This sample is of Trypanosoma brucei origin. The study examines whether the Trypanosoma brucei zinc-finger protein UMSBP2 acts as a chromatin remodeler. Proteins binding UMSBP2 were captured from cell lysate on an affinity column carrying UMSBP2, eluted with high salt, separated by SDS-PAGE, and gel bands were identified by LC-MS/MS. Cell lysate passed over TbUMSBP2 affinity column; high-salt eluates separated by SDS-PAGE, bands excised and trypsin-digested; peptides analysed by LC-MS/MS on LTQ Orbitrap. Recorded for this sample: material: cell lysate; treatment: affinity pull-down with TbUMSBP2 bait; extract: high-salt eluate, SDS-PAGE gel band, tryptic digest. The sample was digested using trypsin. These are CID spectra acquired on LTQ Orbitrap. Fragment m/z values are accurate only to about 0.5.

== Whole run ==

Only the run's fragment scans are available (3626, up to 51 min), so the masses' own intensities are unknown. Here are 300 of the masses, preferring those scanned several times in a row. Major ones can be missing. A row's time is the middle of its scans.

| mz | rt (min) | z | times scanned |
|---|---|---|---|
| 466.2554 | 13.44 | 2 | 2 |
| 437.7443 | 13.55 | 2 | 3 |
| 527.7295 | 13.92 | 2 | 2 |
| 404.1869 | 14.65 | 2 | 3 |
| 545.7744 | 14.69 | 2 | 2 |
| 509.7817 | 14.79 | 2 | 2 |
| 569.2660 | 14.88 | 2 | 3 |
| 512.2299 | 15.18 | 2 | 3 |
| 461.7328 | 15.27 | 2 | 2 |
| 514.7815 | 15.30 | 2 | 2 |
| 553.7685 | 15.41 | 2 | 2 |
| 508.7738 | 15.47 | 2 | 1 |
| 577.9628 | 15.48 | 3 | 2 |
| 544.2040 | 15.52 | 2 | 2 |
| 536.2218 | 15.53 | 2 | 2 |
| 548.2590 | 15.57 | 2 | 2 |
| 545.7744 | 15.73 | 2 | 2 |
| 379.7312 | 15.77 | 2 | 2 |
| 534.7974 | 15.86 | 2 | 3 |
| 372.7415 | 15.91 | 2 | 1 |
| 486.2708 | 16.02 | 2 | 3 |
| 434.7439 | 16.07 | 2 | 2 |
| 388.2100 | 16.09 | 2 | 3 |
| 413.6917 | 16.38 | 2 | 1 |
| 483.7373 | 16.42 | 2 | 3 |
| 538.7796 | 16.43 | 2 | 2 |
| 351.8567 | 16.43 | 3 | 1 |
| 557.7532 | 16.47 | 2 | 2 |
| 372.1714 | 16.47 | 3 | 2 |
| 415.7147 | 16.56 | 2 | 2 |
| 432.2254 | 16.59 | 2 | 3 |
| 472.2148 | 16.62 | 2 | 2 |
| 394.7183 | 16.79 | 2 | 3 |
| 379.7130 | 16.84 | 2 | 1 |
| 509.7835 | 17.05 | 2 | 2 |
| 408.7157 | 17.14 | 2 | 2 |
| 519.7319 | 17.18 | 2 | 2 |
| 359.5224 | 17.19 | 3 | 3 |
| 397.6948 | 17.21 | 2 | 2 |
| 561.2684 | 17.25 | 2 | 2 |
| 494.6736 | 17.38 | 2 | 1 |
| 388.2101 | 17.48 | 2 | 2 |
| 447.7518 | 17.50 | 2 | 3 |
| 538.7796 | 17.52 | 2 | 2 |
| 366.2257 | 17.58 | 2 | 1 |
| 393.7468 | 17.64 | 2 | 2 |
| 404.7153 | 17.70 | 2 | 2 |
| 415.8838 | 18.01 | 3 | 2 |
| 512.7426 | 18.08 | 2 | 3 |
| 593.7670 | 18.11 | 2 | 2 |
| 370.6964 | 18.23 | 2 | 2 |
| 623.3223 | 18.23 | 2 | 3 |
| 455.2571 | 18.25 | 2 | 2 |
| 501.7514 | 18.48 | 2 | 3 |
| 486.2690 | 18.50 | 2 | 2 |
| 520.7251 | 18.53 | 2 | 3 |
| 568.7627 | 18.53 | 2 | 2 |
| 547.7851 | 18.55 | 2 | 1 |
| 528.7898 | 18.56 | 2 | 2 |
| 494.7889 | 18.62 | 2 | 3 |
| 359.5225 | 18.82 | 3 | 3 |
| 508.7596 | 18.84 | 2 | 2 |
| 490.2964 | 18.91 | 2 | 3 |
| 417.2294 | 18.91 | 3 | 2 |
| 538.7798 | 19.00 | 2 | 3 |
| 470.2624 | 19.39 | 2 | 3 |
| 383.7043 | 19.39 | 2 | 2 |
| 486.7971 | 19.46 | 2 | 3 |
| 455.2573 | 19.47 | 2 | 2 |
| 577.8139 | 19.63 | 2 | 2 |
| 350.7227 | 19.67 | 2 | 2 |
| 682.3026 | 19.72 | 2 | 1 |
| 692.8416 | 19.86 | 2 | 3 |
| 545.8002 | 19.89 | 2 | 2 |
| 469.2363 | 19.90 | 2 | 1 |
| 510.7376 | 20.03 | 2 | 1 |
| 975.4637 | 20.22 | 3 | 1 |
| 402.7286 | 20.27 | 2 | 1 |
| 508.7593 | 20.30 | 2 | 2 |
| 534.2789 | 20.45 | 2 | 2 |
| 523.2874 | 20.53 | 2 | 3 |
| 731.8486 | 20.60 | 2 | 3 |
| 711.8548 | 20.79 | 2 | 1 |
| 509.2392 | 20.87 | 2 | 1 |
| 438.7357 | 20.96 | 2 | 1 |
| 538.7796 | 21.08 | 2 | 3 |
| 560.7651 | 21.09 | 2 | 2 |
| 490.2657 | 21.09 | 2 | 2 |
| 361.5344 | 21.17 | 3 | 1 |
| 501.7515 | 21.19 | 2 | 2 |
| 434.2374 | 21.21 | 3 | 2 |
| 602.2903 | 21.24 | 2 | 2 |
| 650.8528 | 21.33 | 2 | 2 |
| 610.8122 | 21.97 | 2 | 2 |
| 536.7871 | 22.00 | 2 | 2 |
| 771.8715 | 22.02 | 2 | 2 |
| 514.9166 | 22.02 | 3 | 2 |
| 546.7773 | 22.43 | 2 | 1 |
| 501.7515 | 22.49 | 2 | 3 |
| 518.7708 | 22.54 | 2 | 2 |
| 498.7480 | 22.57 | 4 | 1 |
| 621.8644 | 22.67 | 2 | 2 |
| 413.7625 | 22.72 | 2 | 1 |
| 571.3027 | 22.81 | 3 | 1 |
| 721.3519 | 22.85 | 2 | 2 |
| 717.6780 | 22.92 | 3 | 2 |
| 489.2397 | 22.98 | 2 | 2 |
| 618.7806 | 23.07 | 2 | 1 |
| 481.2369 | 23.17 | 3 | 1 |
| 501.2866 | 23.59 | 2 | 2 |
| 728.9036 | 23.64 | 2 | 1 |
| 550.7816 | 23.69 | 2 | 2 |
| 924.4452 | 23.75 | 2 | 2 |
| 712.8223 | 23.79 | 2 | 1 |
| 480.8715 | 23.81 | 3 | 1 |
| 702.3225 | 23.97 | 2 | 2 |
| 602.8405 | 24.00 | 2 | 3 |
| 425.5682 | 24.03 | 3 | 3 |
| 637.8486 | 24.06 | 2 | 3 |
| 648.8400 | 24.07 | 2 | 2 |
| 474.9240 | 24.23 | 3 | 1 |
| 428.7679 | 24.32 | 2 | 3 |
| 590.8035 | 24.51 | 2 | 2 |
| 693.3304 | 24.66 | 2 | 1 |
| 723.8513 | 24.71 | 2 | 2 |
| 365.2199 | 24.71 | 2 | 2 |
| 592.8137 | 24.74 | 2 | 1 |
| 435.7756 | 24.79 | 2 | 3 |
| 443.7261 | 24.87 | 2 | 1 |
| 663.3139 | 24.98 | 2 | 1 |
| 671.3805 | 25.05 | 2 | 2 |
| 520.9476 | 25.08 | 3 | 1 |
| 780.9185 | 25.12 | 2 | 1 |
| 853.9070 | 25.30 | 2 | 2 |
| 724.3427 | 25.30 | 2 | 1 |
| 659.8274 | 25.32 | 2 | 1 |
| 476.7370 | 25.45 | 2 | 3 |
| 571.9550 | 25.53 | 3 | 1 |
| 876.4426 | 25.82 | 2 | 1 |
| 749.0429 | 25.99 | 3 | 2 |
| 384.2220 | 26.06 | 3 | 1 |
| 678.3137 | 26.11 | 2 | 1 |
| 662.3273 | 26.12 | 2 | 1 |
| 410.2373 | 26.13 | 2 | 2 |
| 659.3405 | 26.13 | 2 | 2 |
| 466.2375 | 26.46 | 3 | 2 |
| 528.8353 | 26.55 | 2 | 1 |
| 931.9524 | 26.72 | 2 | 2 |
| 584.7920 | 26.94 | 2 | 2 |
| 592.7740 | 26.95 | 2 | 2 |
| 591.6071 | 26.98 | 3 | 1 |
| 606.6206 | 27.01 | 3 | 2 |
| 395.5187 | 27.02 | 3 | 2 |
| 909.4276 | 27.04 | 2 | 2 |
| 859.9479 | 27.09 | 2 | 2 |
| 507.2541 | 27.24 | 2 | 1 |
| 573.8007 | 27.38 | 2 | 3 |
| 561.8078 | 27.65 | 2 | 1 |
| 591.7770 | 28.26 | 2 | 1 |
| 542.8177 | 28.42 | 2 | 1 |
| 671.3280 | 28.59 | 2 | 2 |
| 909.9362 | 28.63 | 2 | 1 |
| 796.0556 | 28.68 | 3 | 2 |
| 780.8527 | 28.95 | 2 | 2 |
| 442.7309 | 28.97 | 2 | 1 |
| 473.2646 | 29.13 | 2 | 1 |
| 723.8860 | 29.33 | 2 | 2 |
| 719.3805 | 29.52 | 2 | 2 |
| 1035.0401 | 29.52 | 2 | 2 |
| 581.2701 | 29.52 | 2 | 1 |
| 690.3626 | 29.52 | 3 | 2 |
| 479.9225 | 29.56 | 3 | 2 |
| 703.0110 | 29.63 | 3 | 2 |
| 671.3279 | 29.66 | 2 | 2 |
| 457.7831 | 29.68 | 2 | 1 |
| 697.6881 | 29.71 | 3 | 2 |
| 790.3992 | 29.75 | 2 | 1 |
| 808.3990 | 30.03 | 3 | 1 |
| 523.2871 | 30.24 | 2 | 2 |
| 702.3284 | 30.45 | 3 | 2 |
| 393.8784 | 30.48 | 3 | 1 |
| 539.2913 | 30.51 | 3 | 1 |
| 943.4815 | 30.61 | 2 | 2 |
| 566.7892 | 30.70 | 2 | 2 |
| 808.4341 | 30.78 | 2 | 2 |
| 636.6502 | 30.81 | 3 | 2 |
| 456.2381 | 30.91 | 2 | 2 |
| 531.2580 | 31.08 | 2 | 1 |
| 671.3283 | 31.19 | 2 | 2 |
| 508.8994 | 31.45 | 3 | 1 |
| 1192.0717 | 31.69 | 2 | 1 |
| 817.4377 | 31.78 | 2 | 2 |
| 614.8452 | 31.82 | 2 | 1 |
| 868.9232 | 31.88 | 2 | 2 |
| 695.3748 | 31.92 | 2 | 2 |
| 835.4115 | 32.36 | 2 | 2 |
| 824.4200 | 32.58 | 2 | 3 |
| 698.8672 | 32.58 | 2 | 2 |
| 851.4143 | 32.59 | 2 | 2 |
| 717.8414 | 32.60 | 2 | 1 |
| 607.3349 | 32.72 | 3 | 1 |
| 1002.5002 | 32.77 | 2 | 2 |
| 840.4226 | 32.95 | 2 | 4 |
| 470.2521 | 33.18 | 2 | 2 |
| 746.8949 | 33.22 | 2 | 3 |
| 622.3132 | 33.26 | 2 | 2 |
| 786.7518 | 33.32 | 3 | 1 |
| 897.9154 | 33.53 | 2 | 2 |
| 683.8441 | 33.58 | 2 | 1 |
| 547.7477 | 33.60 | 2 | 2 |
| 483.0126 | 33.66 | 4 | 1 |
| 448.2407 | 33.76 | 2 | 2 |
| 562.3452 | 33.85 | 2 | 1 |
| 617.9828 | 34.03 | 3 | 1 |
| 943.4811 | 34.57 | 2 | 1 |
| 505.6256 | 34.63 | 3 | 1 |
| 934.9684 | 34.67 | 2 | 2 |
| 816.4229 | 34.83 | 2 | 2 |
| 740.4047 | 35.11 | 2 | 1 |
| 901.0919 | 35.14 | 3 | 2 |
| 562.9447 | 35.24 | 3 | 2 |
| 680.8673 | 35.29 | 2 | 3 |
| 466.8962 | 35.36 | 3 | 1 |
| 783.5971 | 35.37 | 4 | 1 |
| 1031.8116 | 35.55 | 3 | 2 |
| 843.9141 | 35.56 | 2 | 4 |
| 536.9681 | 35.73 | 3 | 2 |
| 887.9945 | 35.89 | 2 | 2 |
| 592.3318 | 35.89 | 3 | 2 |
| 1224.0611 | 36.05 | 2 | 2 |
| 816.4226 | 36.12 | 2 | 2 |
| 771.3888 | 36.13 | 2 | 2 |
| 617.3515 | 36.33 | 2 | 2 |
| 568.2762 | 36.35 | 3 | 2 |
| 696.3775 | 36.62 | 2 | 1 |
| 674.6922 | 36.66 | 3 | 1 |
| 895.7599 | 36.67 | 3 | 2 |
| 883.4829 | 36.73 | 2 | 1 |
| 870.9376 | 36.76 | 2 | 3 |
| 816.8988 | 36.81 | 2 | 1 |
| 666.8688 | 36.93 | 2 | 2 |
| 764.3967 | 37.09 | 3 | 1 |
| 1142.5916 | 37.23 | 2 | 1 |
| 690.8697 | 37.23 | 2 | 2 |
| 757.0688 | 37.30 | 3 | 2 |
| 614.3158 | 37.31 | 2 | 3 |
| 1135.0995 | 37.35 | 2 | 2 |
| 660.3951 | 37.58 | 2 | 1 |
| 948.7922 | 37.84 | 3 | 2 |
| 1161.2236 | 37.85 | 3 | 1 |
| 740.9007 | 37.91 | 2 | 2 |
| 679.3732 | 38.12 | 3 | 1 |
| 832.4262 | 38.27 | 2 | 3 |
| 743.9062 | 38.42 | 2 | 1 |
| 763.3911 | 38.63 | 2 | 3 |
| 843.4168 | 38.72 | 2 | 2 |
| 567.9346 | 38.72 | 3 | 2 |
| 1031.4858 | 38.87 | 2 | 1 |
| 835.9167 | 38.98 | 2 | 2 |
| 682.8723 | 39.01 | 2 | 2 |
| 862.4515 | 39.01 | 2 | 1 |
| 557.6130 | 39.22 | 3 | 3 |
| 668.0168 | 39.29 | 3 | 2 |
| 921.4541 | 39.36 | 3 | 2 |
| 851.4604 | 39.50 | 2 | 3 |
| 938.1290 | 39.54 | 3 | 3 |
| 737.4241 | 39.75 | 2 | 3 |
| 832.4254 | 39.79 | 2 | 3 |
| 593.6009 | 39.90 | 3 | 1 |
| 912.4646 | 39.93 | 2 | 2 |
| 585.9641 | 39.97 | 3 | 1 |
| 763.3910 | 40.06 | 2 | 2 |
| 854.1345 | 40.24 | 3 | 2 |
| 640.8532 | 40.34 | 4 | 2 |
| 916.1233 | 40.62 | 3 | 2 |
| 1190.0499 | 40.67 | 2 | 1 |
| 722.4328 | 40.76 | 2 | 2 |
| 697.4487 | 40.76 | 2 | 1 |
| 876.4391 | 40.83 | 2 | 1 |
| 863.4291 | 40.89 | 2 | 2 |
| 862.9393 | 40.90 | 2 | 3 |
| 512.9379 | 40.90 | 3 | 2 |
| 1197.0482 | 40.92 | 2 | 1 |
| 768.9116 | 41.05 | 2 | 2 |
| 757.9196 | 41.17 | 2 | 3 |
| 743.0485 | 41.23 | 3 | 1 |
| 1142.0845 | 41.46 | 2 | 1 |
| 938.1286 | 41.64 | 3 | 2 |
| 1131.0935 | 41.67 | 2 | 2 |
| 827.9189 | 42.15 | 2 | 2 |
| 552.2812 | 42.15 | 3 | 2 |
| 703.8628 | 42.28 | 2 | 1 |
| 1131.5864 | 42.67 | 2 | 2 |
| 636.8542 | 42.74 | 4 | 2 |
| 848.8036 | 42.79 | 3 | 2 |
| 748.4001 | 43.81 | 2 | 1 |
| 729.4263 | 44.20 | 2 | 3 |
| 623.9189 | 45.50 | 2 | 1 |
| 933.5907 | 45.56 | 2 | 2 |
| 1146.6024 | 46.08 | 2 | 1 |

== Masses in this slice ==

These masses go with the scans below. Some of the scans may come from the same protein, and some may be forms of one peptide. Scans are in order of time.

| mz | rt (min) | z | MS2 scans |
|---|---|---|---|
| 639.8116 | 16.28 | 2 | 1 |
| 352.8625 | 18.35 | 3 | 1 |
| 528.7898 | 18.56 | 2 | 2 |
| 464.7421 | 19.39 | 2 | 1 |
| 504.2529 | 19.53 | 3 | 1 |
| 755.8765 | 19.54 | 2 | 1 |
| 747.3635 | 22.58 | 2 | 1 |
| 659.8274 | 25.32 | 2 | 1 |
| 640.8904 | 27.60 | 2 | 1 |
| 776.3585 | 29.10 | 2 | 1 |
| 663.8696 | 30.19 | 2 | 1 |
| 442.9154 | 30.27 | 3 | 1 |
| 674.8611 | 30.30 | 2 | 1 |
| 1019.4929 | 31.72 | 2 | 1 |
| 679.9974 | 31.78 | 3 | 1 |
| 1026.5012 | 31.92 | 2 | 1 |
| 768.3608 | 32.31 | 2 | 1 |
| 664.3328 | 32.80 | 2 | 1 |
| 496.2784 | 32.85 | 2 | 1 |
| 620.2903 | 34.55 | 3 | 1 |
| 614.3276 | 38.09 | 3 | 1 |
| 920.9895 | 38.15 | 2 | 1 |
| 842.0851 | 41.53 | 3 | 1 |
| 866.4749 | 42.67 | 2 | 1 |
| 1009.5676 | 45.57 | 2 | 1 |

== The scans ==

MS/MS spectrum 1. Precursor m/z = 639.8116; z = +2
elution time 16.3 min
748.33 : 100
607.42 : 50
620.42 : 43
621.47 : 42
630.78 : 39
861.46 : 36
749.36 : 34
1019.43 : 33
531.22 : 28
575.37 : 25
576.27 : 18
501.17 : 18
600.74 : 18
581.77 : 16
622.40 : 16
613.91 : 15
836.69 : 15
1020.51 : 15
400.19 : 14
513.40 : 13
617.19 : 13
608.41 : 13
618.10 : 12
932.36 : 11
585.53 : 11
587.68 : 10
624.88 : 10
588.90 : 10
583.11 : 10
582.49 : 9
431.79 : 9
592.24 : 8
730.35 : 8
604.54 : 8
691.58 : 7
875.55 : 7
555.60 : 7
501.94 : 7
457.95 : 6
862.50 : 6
Likeliest peptide: VC(cam)SAIGAGGNTSGK
How sure: 0.90
Protein: Cytoplasmic dynein 2 light intermediate chain 1 (Tb11.01.8570, Q381A5)
Fragment ions:
y7: 620.42
y9: 748.33
y10: 861.46
y11: 932.36
y12: 1019.43
b5: 531.22
y9-H2O: 730.35
y11-H2O^2: 457.95
b4-H2O: 400.19
prec-H2O^2: 630.78
y9+i: 749.36
y10+i: 862.50
y12+i: 1020.51

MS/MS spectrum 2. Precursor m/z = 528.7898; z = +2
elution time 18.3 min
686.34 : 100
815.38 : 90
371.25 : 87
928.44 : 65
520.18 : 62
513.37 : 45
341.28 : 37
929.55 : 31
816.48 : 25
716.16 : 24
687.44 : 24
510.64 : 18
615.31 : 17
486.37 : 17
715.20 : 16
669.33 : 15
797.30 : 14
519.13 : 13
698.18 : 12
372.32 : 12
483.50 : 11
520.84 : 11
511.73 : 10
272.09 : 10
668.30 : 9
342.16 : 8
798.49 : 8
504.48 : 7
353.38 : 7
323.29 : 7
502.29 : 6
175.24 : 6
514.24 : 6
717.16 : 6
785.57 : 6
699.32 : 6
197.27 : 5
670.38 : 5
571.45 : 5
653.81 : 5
Likeliest peptide: KIEAEDVPR
How sure: 0.99
Protein: carboxypeptidase Taq (Tb11.02.0100, Q386R0)
Fragment ions:
y1: 175.24
y2: 272.09
y4: 486.37
y5: 615.31
y6: 686.34
y7: 815.38
y8: 928.44
b5: 571.45
b7: 785.57
y7-H2O: 797.30
y3 or b3: 371.25
b6-H2O or y6-H2O: 668.30
b6-NH3 or y6-NH3: 669.33
prec-H2O^2: 520.18
y6+i: 687.44
y7-H2O+i: 798.49
y7+i: 816.48
y8+i: 929.55

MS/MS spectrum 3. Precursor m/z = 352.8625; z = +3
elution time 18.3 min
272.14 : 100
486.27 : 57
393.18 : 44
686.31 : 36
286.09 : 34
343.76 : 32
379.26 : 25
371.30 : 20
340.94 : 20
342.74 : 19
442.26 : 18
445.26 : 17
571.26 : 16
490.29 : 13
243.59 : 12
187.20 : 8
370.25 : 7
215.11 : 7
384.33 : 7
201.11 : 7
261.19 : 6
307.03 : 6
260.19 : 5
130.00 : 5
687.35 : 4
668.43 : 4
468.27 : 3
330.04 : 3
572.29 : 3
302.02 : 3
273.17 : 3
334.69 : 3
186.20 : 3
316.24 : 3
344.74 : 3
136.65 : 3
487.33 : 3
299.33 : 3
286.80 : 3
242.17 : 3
The same neutral mass as scan 2, in a different charge state and at about the same time. Recurring here: that scan's b5, y2 and y4.
Likeliest peptide: KIEAEDVPR
How sure: 0.99
Protein: carboxypeptidase Taq (Tb11.02.0100, Q386R0)
Fragment ions:
y2: 272.14
y2^2: 136.65
y4: 486.27
y4^2: 243.59
b2: 242.17
b4: 442.26
b5: 571.26
b5^2: 286.09
b7^2: 393.18
y4-H2O: 468.27
y6^2 or b6^2: 343.76
y3 or b3: 371.30
y6 or b6: 686.31
y4+i: 487.33
b5+i: 572.29

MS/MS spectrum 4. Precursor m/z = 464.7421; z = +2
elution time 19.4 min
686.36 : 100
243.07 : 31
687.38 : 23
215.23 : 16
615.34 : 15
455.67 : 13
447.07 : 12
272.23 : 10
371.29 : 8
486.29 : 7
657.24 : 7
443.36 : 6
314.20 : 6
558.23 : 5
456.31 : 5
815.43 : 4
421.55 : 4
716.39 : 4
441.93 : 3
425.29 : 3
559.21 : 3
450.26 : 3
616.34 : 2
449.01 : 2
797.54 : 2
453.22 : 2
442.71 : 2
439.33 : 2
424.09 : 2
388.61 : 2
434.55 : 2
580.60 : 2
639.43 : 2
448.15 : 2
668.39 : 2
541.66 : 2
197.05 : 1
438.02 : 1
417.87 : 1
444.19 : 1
Against scan 2, this peptide measures about 128.10 Da lighter. The peaks in common include scan 2's y2, y4, y5, y6 and y7. Moved by the same mass: that scan's b5 to 443.36 (b4 here), b7 to 657.24 (b6 here).
Likeliest peptide: IEAEDVPR
How sure: 0.99
Protein: carboxypeptidase Taq (Tb11.02.0100, Q386R0)
Fragment ions:
y2: 272.23
y3: 371.29
y4: 486.29
y5: 615.34
y6: 686.36
y7: 815.43
b2: 243.07
b3: 314.20
b4: 443.36
b5: 558.23
b6: 657.24
y7-H2O: 797.54
b4-H2O: 425.29
a2: 215.23
prec-H2O^2: 455.67
b4+i: 444.19
y5+i: 616.34
y6+i: 687.38

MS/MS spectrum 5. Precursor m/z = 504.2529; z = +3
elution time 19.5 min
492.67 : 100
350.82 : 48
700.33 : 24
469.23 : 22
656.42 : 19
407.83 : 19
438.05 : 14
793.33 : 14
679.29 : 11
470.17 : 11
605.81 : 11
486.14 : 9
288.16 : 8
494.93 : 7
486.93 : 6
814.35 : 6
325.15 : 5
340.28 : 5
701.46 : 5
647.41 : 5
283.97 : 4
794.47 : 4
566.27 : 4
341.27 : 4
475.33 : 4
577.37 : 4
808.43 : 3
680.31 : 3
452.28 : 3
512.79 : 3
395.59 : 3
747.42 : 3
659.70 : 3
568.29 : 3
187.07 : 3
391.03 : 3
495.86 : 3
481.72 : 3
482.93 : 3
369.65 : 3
Likeliest peptide: QATGEPLNPQYHR
How sure: 0.99
Protein: carboxypeptidase Taq (Tb11.02.0100, Q386R0)
Fragment ions:
y3: 475.33
y5: 700.33
y5^2: 350.82
y6: 814.35
y6^2: 407.83
y8^2: 512.79
y9^2: 577.37
y10^2: 605.81
y11^2: 656.42
y11^3: 438.05
b5-H2O: 469.23
b6-H2O: 566.27
b7-H2O: 679.29
b8-H2O: 793.33
y5+i: 701.46
b8-H2O+i: 794.47

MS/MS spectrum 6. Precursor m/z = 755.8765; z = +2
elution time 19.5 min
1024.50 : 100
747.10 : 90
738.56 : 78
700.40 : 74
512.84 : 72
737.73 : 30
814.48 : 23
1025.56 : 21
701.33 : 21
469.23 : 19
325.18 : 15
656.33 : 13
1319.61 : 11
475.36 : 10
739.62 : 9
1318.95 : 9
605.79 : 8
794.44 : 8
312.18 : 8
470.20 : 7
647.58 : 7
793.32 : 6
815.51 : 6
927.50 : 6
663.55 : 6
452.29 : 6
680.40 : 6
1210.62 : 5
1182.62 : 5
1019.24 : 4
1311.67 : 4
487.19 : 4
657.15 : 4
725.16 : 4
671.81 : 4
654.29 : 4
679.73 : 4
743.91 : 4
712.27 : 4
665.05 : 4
Same neutral mass as scan 5, in a different charge state and at about the same time. Recurring here: that scan's y3, y5, y6, y8^2, y10^2 and y11^2.
Likeliest peptide: QATGEPLNPQYHR
How sure: 0.99
Protein: carboxypeptidase Taq (Tb11.02.0100, Q386R0)
Fragment ions:
y2: 312.18
y3: 475.36
y5: 700.40
y6: 814.48
y7: 927.50
y8: 1024.50
y8^2: 512.84
y10: 1210.62
y10^2: 605.79
y11: 1311.67
y11^2: 656.33
b5: 487.19
b5-H2O: 469.23
b7-NH3: 680.40
b8-H2O: 793.32
b8-NH3: 794.44
b11-NH3: 1182.62
b12-NH3: 1319.61
prec-H2O^2: 747.10
y5+i: 701.33
y6+i: 815.51
y8+i: 1025.56

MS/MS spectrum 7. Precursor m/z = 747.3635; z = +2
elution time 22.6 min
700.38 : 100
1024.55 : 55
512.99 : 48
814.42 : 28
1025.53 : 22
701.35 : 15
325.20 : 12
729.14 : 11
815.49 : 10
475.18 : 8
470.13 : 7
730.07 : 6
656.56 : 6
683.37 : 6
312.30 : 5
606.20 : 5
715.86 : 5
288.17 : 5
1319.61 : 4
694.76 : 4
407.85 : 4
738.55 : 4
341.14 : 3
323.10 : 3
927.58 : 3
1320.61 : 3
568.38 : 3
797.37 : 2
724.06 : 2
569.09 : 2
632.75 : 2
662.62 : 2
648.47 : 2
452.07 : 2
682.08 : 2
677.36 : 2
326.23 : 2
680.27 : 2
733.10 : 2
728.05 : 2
Relative to scan 5, the neutral mass is about 17.02 Da lighter. Shared peaks include scan 5's y3, y5, y6, y6^2, y8^2 and y11^2.
Likeliest peptide: (pyro)-QATGEPLNPQYHR
How sure: 0.99
Protein: carboxypeptidase Taq (Tb11.02.0100, Q386R0)
Fragment ions:
y2: 312.30
y3: 475.18
y5: 700.38
y6: 814.42
y6^2: 407.85
y7: 927.58
y8: 1024.55
y8^2: 512.99
y11^2: 656.56
b4: 341.14
b5: 470.13
b7: 680.27
b12: 1319.61
y5-NH3: 683.37
y6-NH3: 797.37
y9-H2O^2: 568.38
b4-H2O: 323.10
b5-H2O: 452.07
prec-H2O^2: 738.55
y5+i: 701.35
y6+i: 815.49
y8+i: 1025.53
b12+i: 1320.61

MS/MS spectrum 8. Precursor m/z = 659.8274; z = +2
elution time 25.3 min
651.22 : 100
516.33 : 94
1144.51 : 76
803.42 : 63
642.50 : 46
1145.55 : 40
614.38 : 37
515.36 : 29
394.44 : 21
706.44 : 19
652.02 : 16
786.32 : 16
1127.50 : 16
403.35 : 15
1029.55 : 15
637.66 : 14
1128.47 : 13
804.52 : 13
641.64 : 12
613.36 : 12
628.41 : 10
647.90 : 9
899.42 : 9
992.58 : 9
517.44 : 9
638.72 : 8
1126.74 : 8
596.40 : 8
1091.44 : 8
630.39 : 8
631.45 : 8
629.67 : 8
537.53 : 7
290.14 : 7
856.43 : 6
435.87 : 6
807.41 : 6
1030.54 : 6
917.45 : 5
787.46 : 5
Likeliest peptide: C(cam)EIERDLIDR
How sure: 0.99
Protein: carboxypeptidase Taq (Tb11.02.0100, Q386R0)
Fragment ions:
y4: 516.33
y6^2: 394.44
b6: 803.42
b9: 1144.51
y5-H2O: 613.36
y5-NH3: 614.38
b6-NH3: 786.32
b9-NH3: 1127.50
y3 or b3: 403.35
y8^2 or b8^2: 515.36
b7-NH3 or y7-NH3: 899.42
b8 or y8: 1029.55
prec-H2O^2: 651.22
y4+i: 517.44
b6+i: 804.52
b9-NH3+i: 1128.47
b9+i: 1145.55

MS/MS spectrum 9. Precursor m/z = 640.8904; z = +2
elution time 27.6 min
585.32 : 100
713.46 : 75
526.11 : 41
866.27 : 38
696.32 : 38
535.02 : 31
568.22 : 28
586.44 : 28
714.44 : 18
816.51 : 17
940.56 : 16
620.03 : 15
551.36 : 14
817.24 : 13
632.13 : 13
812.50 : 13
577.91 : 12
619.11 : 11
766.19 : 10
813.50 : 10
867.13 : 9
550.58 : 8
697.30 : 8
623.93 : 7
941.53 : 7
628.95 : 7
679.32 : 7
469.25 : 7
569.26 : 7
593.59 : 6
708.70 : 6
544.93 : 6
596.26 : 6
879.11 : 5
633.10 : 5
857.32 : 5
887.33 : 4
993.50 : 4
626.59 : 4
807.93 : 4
Likeliest peptide: VLQQVQPSLIR
How sure: 0.99
Protein: carboxypeptidase Taq (Tb11.02.0100, Q386R0)
Fragment ions:
y5: 585.32
y6: 713.46
y7: 812.50
y8: 940.56
y9^2: 535.02
b4: 469.25
b6: 696.32
b9: 993.50
b5-NH3: 551.36
b6-NH3: 679.32
prec-H2O^2: 632.13
y5+i: 586.44
b6+i: 697.30
y6+i: 714.44
y8+i: 941.53

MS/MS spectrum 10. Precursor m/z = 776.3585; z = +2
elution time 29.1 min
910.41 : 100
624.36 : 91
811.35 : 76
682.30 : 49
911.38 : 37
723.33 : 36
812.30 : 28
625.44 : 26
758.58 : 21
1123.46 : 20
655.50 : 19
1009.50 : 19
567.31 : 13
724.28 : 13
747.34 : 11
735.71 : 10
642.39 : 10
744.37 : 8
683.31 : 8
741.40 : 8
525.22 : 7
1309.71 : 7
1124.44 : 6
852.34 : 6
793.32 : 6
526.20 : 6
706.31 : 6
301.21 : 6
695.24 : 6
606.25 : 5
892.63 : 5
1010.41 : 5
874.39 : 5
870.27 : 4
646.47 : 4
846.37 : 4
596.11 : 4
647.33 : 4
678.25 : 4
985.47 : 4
Likeliest peptide: ELGENVVEDC(cam)LM(ox)K
How sure: 0.99
Protein: carboxypeptidase Taq (Tb11.02.0100, Q386R0)
Fragment ions:
y4: 567.31
y5: 682.30
y6: 811.35
y7: 910.41
y8: 1009.50
y9: 1123.46
y11: 1309.71
y11^2: 655.50
b6: 642.39
b7: 741.40
b9: 985.47
y6-H2O: 793.32
y11-H2O^2: 646.47
b5-H2O: 525.22
b6-H2O: 624.36
b7-H2O: 723.33
b8-H2O: 852.34
b6-H2O+i: 625.44
y5+i: 683.31
b7-H2O+i: 724.28
y6+i: 812.30
y7+i: 911.38
y8+i: 1010.41
y9+i: 1124.44

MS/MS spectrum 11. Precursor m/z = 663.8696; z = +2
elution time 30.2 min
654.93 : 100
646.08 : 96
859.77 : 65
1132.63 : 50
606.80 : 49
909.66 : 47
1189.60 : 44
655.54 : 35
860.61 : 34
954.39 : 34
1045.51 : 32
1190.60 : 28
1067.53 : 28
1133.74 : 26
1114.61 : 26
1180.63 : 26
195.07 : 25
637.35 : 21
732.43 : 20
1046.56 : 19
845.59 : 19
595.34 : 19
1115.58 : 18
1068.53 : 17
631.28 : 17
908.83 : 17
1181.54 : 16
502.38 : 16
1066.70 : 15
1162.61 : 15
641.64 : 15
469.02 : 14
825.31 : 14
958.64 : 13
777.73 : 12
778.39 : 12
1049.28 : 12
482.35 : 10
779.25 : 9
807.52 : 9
Likeliest peptide: HGSSLLTEELIK
How sure: 0.99
Protein: carboxypeptidase Taq (Tb11.02.0100, Q386R0)
Fragment ions:
y4: 502.38
y5: 631.28
y6: 732.43
y7: 845.59
y8: 958.64
y9: 1045.51
y10: 1132.63
y11: 1189.60
b2: 195.07
b5: 482.35
b6: 595.34
b8: 825.31
b9: 954.39
b10: 1067.53
b11: 1180.63
y10-H2O: 1114.61
b11-H2O: 1162.61
prec-H2O^2: 654.93
y9+i: 1046.56
b10+i: 1068.53
y10+i: 1133.74
b11+i: 1181.54
y11+i: 1190.60

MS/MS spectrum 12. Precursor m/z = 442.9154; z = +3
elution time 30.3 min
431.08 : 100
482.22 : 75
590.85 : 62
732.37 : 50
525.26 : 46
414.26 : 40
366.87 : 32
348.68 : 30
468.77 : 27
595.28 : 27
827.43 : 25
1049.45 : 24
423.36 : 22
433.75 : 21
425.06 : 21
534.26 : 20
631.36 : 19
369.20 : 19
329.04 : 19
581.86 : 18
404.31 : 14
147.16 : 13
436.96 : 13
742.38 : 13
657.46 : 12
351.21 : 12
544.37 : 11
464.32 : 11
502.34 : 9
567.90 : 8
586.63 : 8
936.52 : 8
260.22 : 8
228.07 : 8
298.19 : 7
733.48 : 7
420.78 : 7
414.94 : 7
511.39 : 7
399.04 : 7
The same neutral mass as scan 11, in a different charge state and at about the same time. The peaks in common include scan 11's b5, y4, y5 and y6.
Likeliest peptide: HGSSLLTEELIK
How sure: 0.99
Protein: carboxypeptidase Taq (Tb11.02.0100, Q386R0)
Fragment ions:
y1: 147.16
y2: 260.22
y4: 502.34
y5: 631.36
y6: 732.37
y6^2: 366.87
y7^2: 423.36
b4: 369.20
b5: 482.22
b6^2: 298.19
b7^2: 348.68
b10^2: 534.26
b11^2: 590.85
y7-H2O: 827.43
y7-H2O^2: 414.26
b4-H2O: 351.21
b8-H2O^2: 404.31
b9-H2O: 936.52
b9-H2O^2: 468.77
b10-H2O^2: 525.26
b11-H2O^2: 581.86
b6 or y11^2: 595.28
prec-H2O^3: 436.96
y6+i: 733.48

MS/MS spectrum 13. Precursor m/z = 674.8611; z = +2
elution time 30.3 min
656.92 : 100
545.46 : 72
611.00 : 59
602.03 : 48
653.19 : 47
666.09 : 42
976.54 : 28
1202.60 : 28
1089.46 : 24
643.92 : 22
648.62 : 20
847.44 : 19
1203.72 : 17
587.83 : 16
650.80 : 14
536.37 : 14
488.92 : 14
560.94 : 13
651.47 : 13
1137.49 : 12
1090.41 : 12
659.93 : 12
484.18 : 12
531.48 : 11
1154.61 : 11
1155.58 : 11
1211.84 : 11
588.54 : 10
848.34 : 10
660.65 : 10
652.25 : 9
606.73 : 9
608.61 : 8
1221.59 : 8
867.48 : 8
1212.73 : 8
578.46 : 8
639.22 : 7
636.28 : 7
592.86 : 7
Against scan 11, this peptide measures about 21.98 Da heavier. Moved by the same mass: scan 11's b8 to 847.44, b9 to 976.54, b10 to 1089.46, b11 to 1202.60, y5 to 653.19.
Likeliest peptide: HGSSLLTEELIK, carrying a sodium ion in place of a proton (+21.982 Da) at an undetermined site
How sure: 0.90
Protein: carboxypeptidase Taq (Tb11.02.0100, Q386R0)
Fragment ions:
y5: 653.19
y7: 867.48
y10: 1154.61
y11: 1211.84
b8: 847.44
b9: 976.54
b9^2: 488.92
b10: 1089.46
b10^2: 545.46
b11: 1202.60
b11^2: 602.03
y5-NH3: 636.28
b11-H2O^2: 592.86
prec-H2O^2: 666.09
b8+i: 848.34
b10+i: 1090.41
b11+i: 1203.72
y11+i: 1212.73

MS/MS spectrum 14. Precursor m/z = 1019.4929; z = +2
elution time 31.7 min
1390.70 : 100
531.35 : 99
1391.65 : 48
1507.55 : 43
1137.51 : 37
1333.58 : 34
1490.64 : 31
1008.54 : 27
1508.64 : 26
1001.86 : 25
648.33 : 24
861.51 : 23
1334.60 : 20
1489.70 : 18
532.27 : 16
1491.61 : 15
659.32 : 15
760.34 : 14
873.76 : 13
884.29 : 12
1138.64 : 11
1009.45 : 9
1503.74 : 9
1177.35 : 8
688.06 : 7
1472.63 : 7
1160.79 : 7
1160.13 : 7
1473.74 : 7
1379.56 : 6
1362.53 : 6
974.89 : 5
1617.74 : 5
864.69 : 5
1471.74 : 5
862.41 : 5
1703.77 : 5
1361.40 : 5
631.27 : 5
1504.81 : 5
Likeliest peptide: YEQNLGPVEFTTQPVC(cam)R
How sure: 0.99
Protein: carboxypeptidase Taq (Tb11.02.0100, Q386R0)
Fragment ions:
y4: 531.35
y5: 659.32
y6: 760.34
y7: 861.51
y8: 1008.54
y9: 1137.51
y11: 1333.58
y12: 1390.70
y13: 1503.74
y14: 1617.74
y15^2: 873.76
b5: 648.33
b10: 1177.35
b12: 1379.56
b13: 1507.55
b15: 1703.77
b5-NH3: 631.27
b8-NH3: 884.29
b12-NH3: 1362.53
b13-H2O: 1489.70
b13-NH3: 1490.64
y4+i: 532.27
y7+i: 862.41
y8+i: 1009.45
y9+i: 1138.64
y11+i: 1334.60
y12+i: 1391.65
b13-NH3+i: 1491.61
y13+i: 1504.81
b13+i: 1508.64

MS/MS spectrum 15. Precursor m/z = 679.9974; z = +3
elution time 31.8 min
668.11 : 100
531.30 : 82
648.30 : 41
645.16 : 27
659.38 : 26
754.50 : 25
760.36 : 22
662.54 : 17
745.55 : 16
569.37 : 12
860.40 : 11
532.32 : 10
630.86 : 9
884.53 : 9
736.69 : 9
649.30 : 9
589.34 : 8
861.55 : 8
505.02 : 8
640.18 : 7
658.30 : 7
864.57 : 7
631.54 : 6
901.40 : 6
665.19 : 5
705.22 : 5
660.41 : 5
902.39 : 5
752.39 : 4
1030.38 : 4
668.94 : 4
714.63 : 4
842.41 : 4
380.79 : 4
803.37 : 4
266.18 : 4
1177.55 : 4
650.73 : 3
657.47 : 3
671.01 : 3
Same neutral mass as scan 14, in a different charge state and at about the same time. Shared peaks include that scan's b5, b10, y4, y5 and y6.
Likeliest peptide: YEQNLGPVEFTTQPVC(cam)R
How sure: 0.99
Protein: carboxypeptidase Taq (Tb11.02.0100, Q386R0)
Fragment ions:
y4: 531.30
y4^2: 266.18
y5: 659.38
y6: 760.36
y6^2: 380.79
y8^2: 505.02
y9^2: 569.37
y13^2: 752.39
b5: 648.30
b6: 705.22
b8: 901.40
b9: 1030.38
b10: 1177.55
b10^2: 589.34
b13^2: 754.50
b14^2: 803.37
y11-H2O^2: 658.30
y15-H2O^2: 864.57
b11-H2O^2: 630.86
b13-H2O^2: 745.55
y4+i: 532.32
b5+i: 649.30
y5+i: 660.41

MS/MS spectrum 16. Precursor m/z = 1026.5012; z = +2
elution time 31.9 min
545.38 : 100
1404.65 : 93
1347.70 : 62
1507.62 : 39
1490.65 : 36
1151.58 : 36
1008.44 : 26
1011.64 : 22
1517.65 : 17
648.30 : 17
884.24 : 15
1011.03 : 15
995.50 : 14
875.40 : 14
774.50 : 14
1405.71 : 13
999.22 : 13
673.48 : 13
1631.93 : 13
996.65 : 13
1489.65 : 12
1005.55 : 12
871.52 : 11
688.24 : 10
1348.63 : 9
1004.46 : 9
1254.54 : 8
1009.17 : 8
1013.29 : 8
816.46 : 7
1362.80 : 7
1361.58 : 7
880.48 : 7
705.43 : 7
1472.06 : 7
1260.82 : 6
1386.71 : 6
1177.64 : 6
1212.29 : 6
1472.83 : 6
Compared with scan 14, the neutral mass is about 14.02 Da heavier. Recurring here: scan 14's b5, b10 and b13. Moved by the same mass: scan 14's y4 to 545.38, y5 to 673.48, y6 to 774.50, y7 to 875.40, y9 to 1151.58.
Likeliest peptide: YEQNLGPVEFTTQPVC(pam)R
How sure: 0.70
Protein: carboxypeptidase Taq (Tb11.02.0100, Q386R0), if the peptide is right
Fragment ions:
y4: 545.38
y5: 673.48
y6: 774.50
y7: 875.40
y9: 1151.58
y11: 1347.70
y12: 1404.65
y13: 1517.65
y14: 1631.93
y14^2: 816.46
y15^2: 880.48
b5: 648.30
b6: 705.43
b10: 1177.64
b13: 1507.62
y8-H2O: 1004.46
y8-NH3: 1005.55
y12-H2O: 1386.71
y15-H2O^2: 871.52
b6-NH3: 688.24
b9-NH3: 1013.29
b11-H2O: 1260.82
b12-H2O: 1361.58
b12-NH3: 1362.80
b13-H2O: 1489.65
b13-NH3: 1490.65
y11+i: 1348.63
y12+i: 1405.71

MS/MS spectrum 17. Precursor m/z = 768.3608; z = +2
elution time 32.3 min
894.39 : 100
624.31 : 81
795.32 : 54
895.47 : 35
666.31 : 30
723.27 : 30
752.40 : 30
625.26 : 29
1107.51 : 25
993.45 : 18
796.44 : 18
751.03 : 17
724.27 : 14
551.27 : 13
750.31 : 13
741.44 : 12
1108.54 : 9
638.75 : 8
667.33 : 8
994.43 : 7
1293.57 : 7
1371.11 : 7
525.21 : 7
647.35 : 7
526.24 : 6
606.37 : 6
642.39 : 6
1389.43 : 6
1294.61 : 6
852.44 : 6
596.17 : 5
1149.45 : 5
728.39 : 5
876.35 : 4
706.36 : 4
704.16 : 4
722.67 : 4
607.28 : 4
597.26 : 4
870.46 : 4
Relative to scan 10, the neutral mass is about 16.00 Da lighter. The peaks in common include scan 10's b6 and b7. Shifted by that mass: that scan's y4 to 551.27, y5 to 666.31, y6 to 795.32, y7 to 894.39, y8 to 993.45.
Likeliest peptide: ELGENVVEDC(cam)LMK
How sure: 0.99
Protein: carboxypeptidase Taq (Tb11.02.0100, Q386R0)
Fragment ions:
y4: 551.27
y5: 666.31
y6: 795.32
y7: 894.39
y8: 993.45
y9: 1107.51
y11: 1293.57
y11^2: 647.35
b6: 642.39
b7: 741.44
b8: 870.46
y7-H2O: 876.35
b5-H2O: 525.21
b6-H2O: 624.31
b7-H2O: 723.27
b8-H2O: 852.44
y11-H2O^2 or y11-NH3^2: 638.75
y5+i: 667.33
b7-H2O+i: 724.27
y6+i: 796.44
y7+i: 895.47
y8+i: 994.43
y9+i: 1108.54
y11+i: 1294.61

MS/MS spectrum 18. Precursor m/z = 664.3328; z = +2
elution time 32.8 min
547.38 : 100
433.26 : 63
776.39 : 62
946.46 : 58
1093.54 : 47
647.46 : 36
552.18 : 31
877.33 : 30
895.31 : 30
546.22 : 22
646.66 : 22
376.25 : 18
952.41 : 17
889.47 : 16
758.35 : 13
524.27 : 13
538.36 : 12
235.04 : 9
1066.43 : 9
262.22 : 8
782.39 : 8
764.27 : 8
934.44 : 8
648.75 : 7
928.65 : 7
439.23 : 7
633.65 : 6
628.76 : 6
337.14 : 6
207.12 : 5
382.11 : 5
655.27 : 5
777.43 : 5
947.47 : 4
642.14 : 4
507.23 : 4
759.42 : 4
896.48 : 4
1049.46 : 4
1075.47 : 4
Likeliest peptide: AYFGLETLGNDK
How sure: 0.99
Protein: carboxypeptidase Taq (Tb11.02.0100, Q386R0)
Fragment ions:
y2: 262.22
y3: 376.25
y4: 433.26
y5: 546.22
y6: 647.46
y7: 776.39
y8: 889.47
y9: 946.46
y10: 1093.54
y10^2: 547.38
y11^2: 628.76
b2: 235.04
b3: 382.11
b4: 439.23
b5: 552.18
b7: 782.39
b8: 895.31
b9: 952.41
b10: 1066.43
y7-H2O: 758.35
y9-H2O: 928.65
y10-H2O: 1075.47
y10-H2O^2: 538.36
b7-H2O: 764.27
b8-H2O: 877.33
b9-H2O: 934.44
b10-NH3: 1049.46
a2: 207.12
a5: 524.27
prec-H2O^2: 655.27
y7+i: 777.43
b8+i: 896.48
y9+i: 947.47

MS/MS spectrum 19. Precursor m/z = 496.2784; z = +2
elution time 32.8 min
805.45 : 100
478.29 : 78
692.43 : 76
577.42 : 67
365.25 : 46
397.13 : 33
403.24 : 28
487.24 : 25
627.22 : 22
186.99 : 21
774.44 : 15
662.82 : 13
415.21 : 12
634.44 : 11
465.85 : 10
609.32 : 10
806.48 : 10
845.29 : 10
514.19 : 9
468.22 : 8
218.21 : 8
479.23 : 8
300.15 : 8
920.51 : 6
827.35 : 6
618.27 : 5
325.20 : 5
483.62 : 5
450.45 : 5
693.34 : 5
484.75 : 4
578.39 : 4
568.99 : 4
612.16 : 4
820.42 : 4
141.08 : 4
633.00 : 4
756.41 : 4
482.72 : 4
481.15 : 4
Likeliest peptide: ADLDVIFAK
How sure: 0.99
Protein: carboxypeptidase Taq (Tb11.02.0100, Q386R0)
Fragment ions:
y2: 218.21
y3: 365.25
y4: 478.29
y5: 577.42
y6: 692.43
y7: 805.45
y7^2: 403.24
y8: 920.51
b2: 186.99
b3: 300.15
b4: 415.21
b5: 514.19
b6: 627.22
b7: 774.44
b8: 845.29
b4-H2O: 397.13
b6-H2O: 609.32
b7-H2O: 756.41
b8-H2O: 827.35
prec-H2O^2: 487.24
y4+i: 479.23
y5+i: 578.39
y6+i: 693.34
y7+i: 806.48

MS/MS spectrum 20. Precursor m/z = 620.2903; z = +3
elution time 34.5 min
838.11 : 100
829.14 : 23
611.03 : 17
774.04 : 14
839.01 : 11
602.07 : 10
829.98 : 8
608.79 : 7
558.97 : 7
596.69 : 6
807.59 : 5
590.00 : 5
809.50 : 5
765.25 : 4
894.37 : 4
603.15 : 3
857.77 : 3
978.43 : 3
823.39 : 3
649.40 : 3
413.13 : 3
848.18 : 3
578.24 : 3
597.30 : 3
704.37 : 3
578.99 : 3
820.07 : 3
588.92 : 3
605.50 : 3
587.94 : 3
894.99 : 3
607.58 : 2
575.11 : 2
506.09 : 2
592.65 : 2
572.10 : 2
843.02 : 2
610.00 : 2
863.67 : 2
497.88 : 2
Likeliest peptide: AMERDRVYYGGAEDAR
How sure: 0.80
Protein: Phytochelatin synthase (Tb10.6k15.3400, Q38AN4), if the peptide is right
Fragment ions:
y8: 838.11
y14^2: 829.14
y15^2: 894.37
b14^2: 807.59
b15^2: 843.02
y8+i: 839.01

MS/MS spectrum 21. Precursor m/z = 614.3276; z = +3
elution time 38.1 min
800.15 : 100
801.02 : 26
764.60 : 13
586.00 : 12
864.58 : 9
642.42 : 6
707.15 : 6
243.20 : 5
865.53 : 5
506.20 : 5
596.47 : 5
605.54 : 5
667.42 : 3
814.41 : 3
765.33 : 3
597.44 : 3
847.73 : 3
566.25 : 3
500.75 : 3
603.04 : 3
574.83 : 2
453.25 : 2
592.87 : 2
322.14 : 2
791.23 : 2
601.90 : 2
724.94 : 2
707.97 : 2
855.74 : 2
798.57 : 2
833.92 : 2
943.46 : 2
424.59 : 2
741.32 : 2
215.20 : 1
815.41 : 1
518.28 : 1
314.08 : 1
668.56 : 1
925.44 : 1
Likeliest peptide: IEADELC(cam)YPLHVILR
How sure: 0.99
Protein: carboxypeptidase Taq (Tb11.02.0100, Q386R0)
Fragment ions:
y7: 847.73
y8^2: 506.20
y9^2: 586.00
y10^2: 642.42
y11^2: 707.15
y12^2: 764.60
y13^2: 800.15
y14^2: 864.58
b2: 243.20
b10^2: 603.04
y13-H2O^2: 791.23

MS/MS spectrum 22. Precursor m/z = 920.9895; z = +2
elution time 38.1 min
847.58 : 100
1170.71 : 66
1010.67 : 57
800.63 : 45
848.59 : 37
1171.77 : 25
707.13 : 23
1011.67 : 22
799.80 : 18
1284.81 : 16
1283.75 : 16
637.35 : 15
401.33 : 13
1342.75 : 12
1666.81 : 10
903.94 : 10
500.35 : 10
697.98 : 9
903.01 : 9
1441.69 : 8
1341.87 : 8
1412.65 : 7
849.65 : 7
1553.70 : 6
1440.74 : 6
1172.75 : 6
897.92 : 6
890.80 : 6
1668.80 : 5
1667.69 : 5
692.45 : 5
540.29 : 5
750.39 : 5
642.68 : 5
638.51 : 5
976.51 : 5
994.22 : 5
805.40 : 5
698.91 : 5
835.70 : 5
The same neutral mass as scan 21, at another charge and at about the same time. The peaks in common include scan 21's y7, y10^2, y11^2 and y13^2.
Likeliest peptide: IEADELC(cam)YPLHVILR
How sure: 0.99
Protein: carboxypeptidase Taq (Tb11.02.0100, Q386R0)
Fragment ions:
y3: 401.33
y4: 500.35
y5: 637.35
y6: 750.39
y7: 847.58
y8: 1010.67
y9: 1170.71
y10: 1283.75
y10^2: 642.68
y11^2: 707.13
y13^2: 799.80
b12: 1440.74
b13: 1553.70
b14: 1666.81
y11-H2O^2: 697.98
b5-H2O: 540.29
b8-H2O: 976.51
y5+i: 638.51
y7+i: 848.59
y8+i: 1011.67
y9+i: 1171.77
b14+i: 1667.69

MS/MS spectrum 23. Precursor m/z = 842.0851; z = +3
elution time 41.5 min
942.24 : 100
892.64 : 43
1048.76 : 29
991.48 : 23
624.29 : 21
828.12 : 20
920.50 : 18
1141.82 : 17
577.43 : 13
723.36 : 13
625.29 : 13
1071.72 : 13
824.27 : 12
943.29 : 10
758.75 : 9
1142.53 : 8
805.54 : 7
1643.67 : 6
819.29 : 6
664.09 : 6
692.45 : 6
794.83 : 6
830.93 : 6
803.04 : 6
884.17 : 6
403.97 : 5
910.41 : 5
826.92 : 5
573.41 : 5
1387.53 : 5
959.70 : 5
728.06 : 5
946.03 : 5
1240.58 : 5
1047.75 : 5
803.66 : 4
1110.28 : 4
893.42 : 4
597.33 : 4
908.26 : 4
Compared with scan 19, this peptide measures about 1532.69 Da heavier. Recurring here: that scan's y5, y6, y7 and y8.
Likeliest peptide: ELGENVVEDC(cam)LM(ox)KADLDVIFAK
How sure: 0.90
Protein: carboxypeptidase Taq (Tb11.02.0100, Q386R0)
Fragment ions:
y5: 577.43
y6: 692.45
y7: 805.54
y8: 920.50
y14^2: 828.12
y15^2: 892.64
y16^2: 942.24
y18^2: 1048.76
y20^2: 1141.82
b10^2: 573.41
b14^2: 803.04
b6-H2O: 624.29
b7-H2O: 723.36
b11-H2O: 1240.58
b12-H2O: 1387.53
b19-H2O^2: 1071.72
b13-H2O^2 or b13-NH3^2: 758.75
y17^2 or y9: 991.48

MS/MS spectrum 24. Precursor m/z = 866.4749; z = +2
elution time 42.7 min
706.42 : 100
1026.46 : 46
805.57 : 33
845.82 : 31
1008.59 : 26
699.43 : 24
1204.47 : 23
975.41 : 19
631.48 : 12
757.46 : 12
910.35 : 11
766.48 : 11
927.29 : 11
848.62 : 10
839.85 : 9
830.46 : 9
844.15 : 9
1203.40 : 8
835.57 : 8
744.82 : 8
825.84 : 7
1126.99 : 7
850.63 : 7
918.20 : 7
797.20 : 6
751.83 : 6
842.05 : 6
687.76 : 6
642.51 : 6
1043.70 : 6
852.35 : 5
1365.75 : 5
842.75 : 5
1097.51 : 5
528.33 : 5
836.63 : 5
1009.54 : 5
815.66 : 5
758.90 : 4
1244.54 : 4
Likeliest peptide: TVLDVNDGLVPLFAMK
How sure: 0.99
Protein: Eukaryotic translation initiation factor 3 subunit L (Tb10.70.2570, Q38BD7)
Fragment ions:
y6: 706.42
y7: 805.57
y9: 975.41
y11: 1204.47
y14^2: 766.48
b5: 528.33
b9: 927.29
b10: 1026.46
b8-NH3: 797.20
b9-NH3: 910.35
b10-H2O: 1008.59
b13-H2O: 1365.75
b7 or y14-H2O^2: 757.46

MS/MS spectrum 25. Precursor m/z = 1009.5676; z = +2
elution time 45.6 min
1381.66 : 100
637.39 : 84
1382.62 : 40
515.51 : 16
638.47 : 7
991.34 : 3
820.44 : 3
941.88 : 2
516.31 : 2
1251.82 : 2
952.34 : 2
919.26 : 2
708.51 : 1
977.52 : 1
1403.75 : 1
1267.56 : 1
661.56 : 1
Likeliest peptide: no peptide assigned

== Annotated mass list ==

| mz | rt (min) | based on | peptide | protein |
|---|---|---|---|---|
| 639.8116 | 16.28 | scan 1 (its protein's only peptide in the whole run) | VC(cam)SAIGAGGNTSGK | Cytoplasmic dynein 2 light intermediate chain 1 (Q381A5) (rests on one peptide) |
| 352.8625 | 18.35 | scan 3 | KIEAEDVPR | carboxypeptidase Taq (Q386R0) |
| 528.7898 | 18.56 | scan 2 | KIEAEDVPR | carboxypeptidase Taq (Q386R0) |
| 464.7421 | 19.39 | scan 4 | IEAEDVPR | carboxypeptidase Taq (Q386R0) |
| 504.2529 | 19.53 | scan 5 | QATGEPLNPQYHR | carboxypeptidase Taq (Q386R0) |
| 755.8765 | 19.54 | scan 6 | QATGEPLNPQYHR | carboxypeptidase Taq (Q386R0) |
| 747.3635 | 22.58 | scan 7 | (pyro)-QATGEPLNPQYHR | carboxypeptidase Taq (Q386R0) |
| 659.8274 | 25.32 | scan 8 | C(cam)EIERDLIDR | carboxypeptidase Taq (Q386R0) |
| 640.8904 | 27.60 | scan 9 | VLQQVQPSLIR | carboxypeptidase Taq (Q386R0) |
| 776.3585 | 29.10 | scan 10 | ELGENVVEDC(cam)LM(ox)K | carboxypeptidase Taq (Q386R0) |
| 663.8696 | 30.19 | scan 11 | HGSSLLTEELIK | carboxypeptidase Taq (Q386R0) |
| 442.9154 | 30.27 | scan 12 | HGSSLLTEELIK | carboxypeptidase Taq (Q386R0) |
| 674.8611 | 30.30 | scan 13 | HGSSLLTEELIK plus a sodium ion in place of a proton (+21.982 Da), site not determined | carboxypeptidase Taq (Q386R0) |
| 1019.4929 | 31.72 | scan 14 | YEQNLGPVEFTTQPVC(cam)R | carboxypeptidase Taq (Q386R0) |
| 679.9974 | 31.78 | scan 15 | YEQNLGPVEFTTQPVC(cam)R | carboxypeptidase Taq (Q386R0) |
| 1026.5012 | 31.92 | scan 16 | YEQNLGPVEFTTQPVC(pam)R (uncertain) | carboxypeptidase Taq (Q386R0), if the peptide is right |
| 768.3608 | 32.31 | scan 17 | ELGENVVEDC(cam)LMK | carboxypeptidase Taq (Q386R0) |
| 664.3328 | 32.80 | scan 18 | AYFGLETLGNDK | carboxypeptidase Taq (Q386R0) |
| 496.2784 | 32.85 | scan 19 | ADLDVIFAK | carboxypeptidase Taq (Q386R0) |
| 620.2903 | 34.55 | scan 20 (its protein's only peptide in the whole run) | AMERDRVYYGGAEDAR (uncertain) | Phytochelatin synthase (Q38AN4), if the peptide is right (rests on one peptide) |
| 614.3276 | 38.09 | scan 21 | IEADELC(cam)YPLHVILR | carboxypeptidase Taq (Q386R0) |
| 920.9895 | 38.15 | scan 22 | IEADELC(cam)YPLHVILR | carboxypeptidase Taq (Q386R0) |
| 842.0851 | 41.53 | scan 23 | ELGENVVEDC(cam)LM(ox)KADLDVIFAK | carboxypeptidase Taq (Q386R0) |
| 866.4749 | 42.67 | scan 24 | TVLDVNDGLVPLFAMK | Eukaryotic translation initiation factor 3 subunit L (Q38BD7) |
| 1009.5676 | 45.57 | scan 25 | unlabelled | - |

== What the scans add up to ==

- Scans 2, 3, 4, 5, 6, 7, 8, 9, 10, 11, 12, 13, 14, 15, 17, 18, 19, 21, 22 and 23: 12 peptides of carboxypeptidase Taq (Tb11.02.0100, Q386R0). These scans cover residues 272-288, 338-382, 390-401, 438-459 and 467-491 of its 503 residues. Scan 16 may belong here too.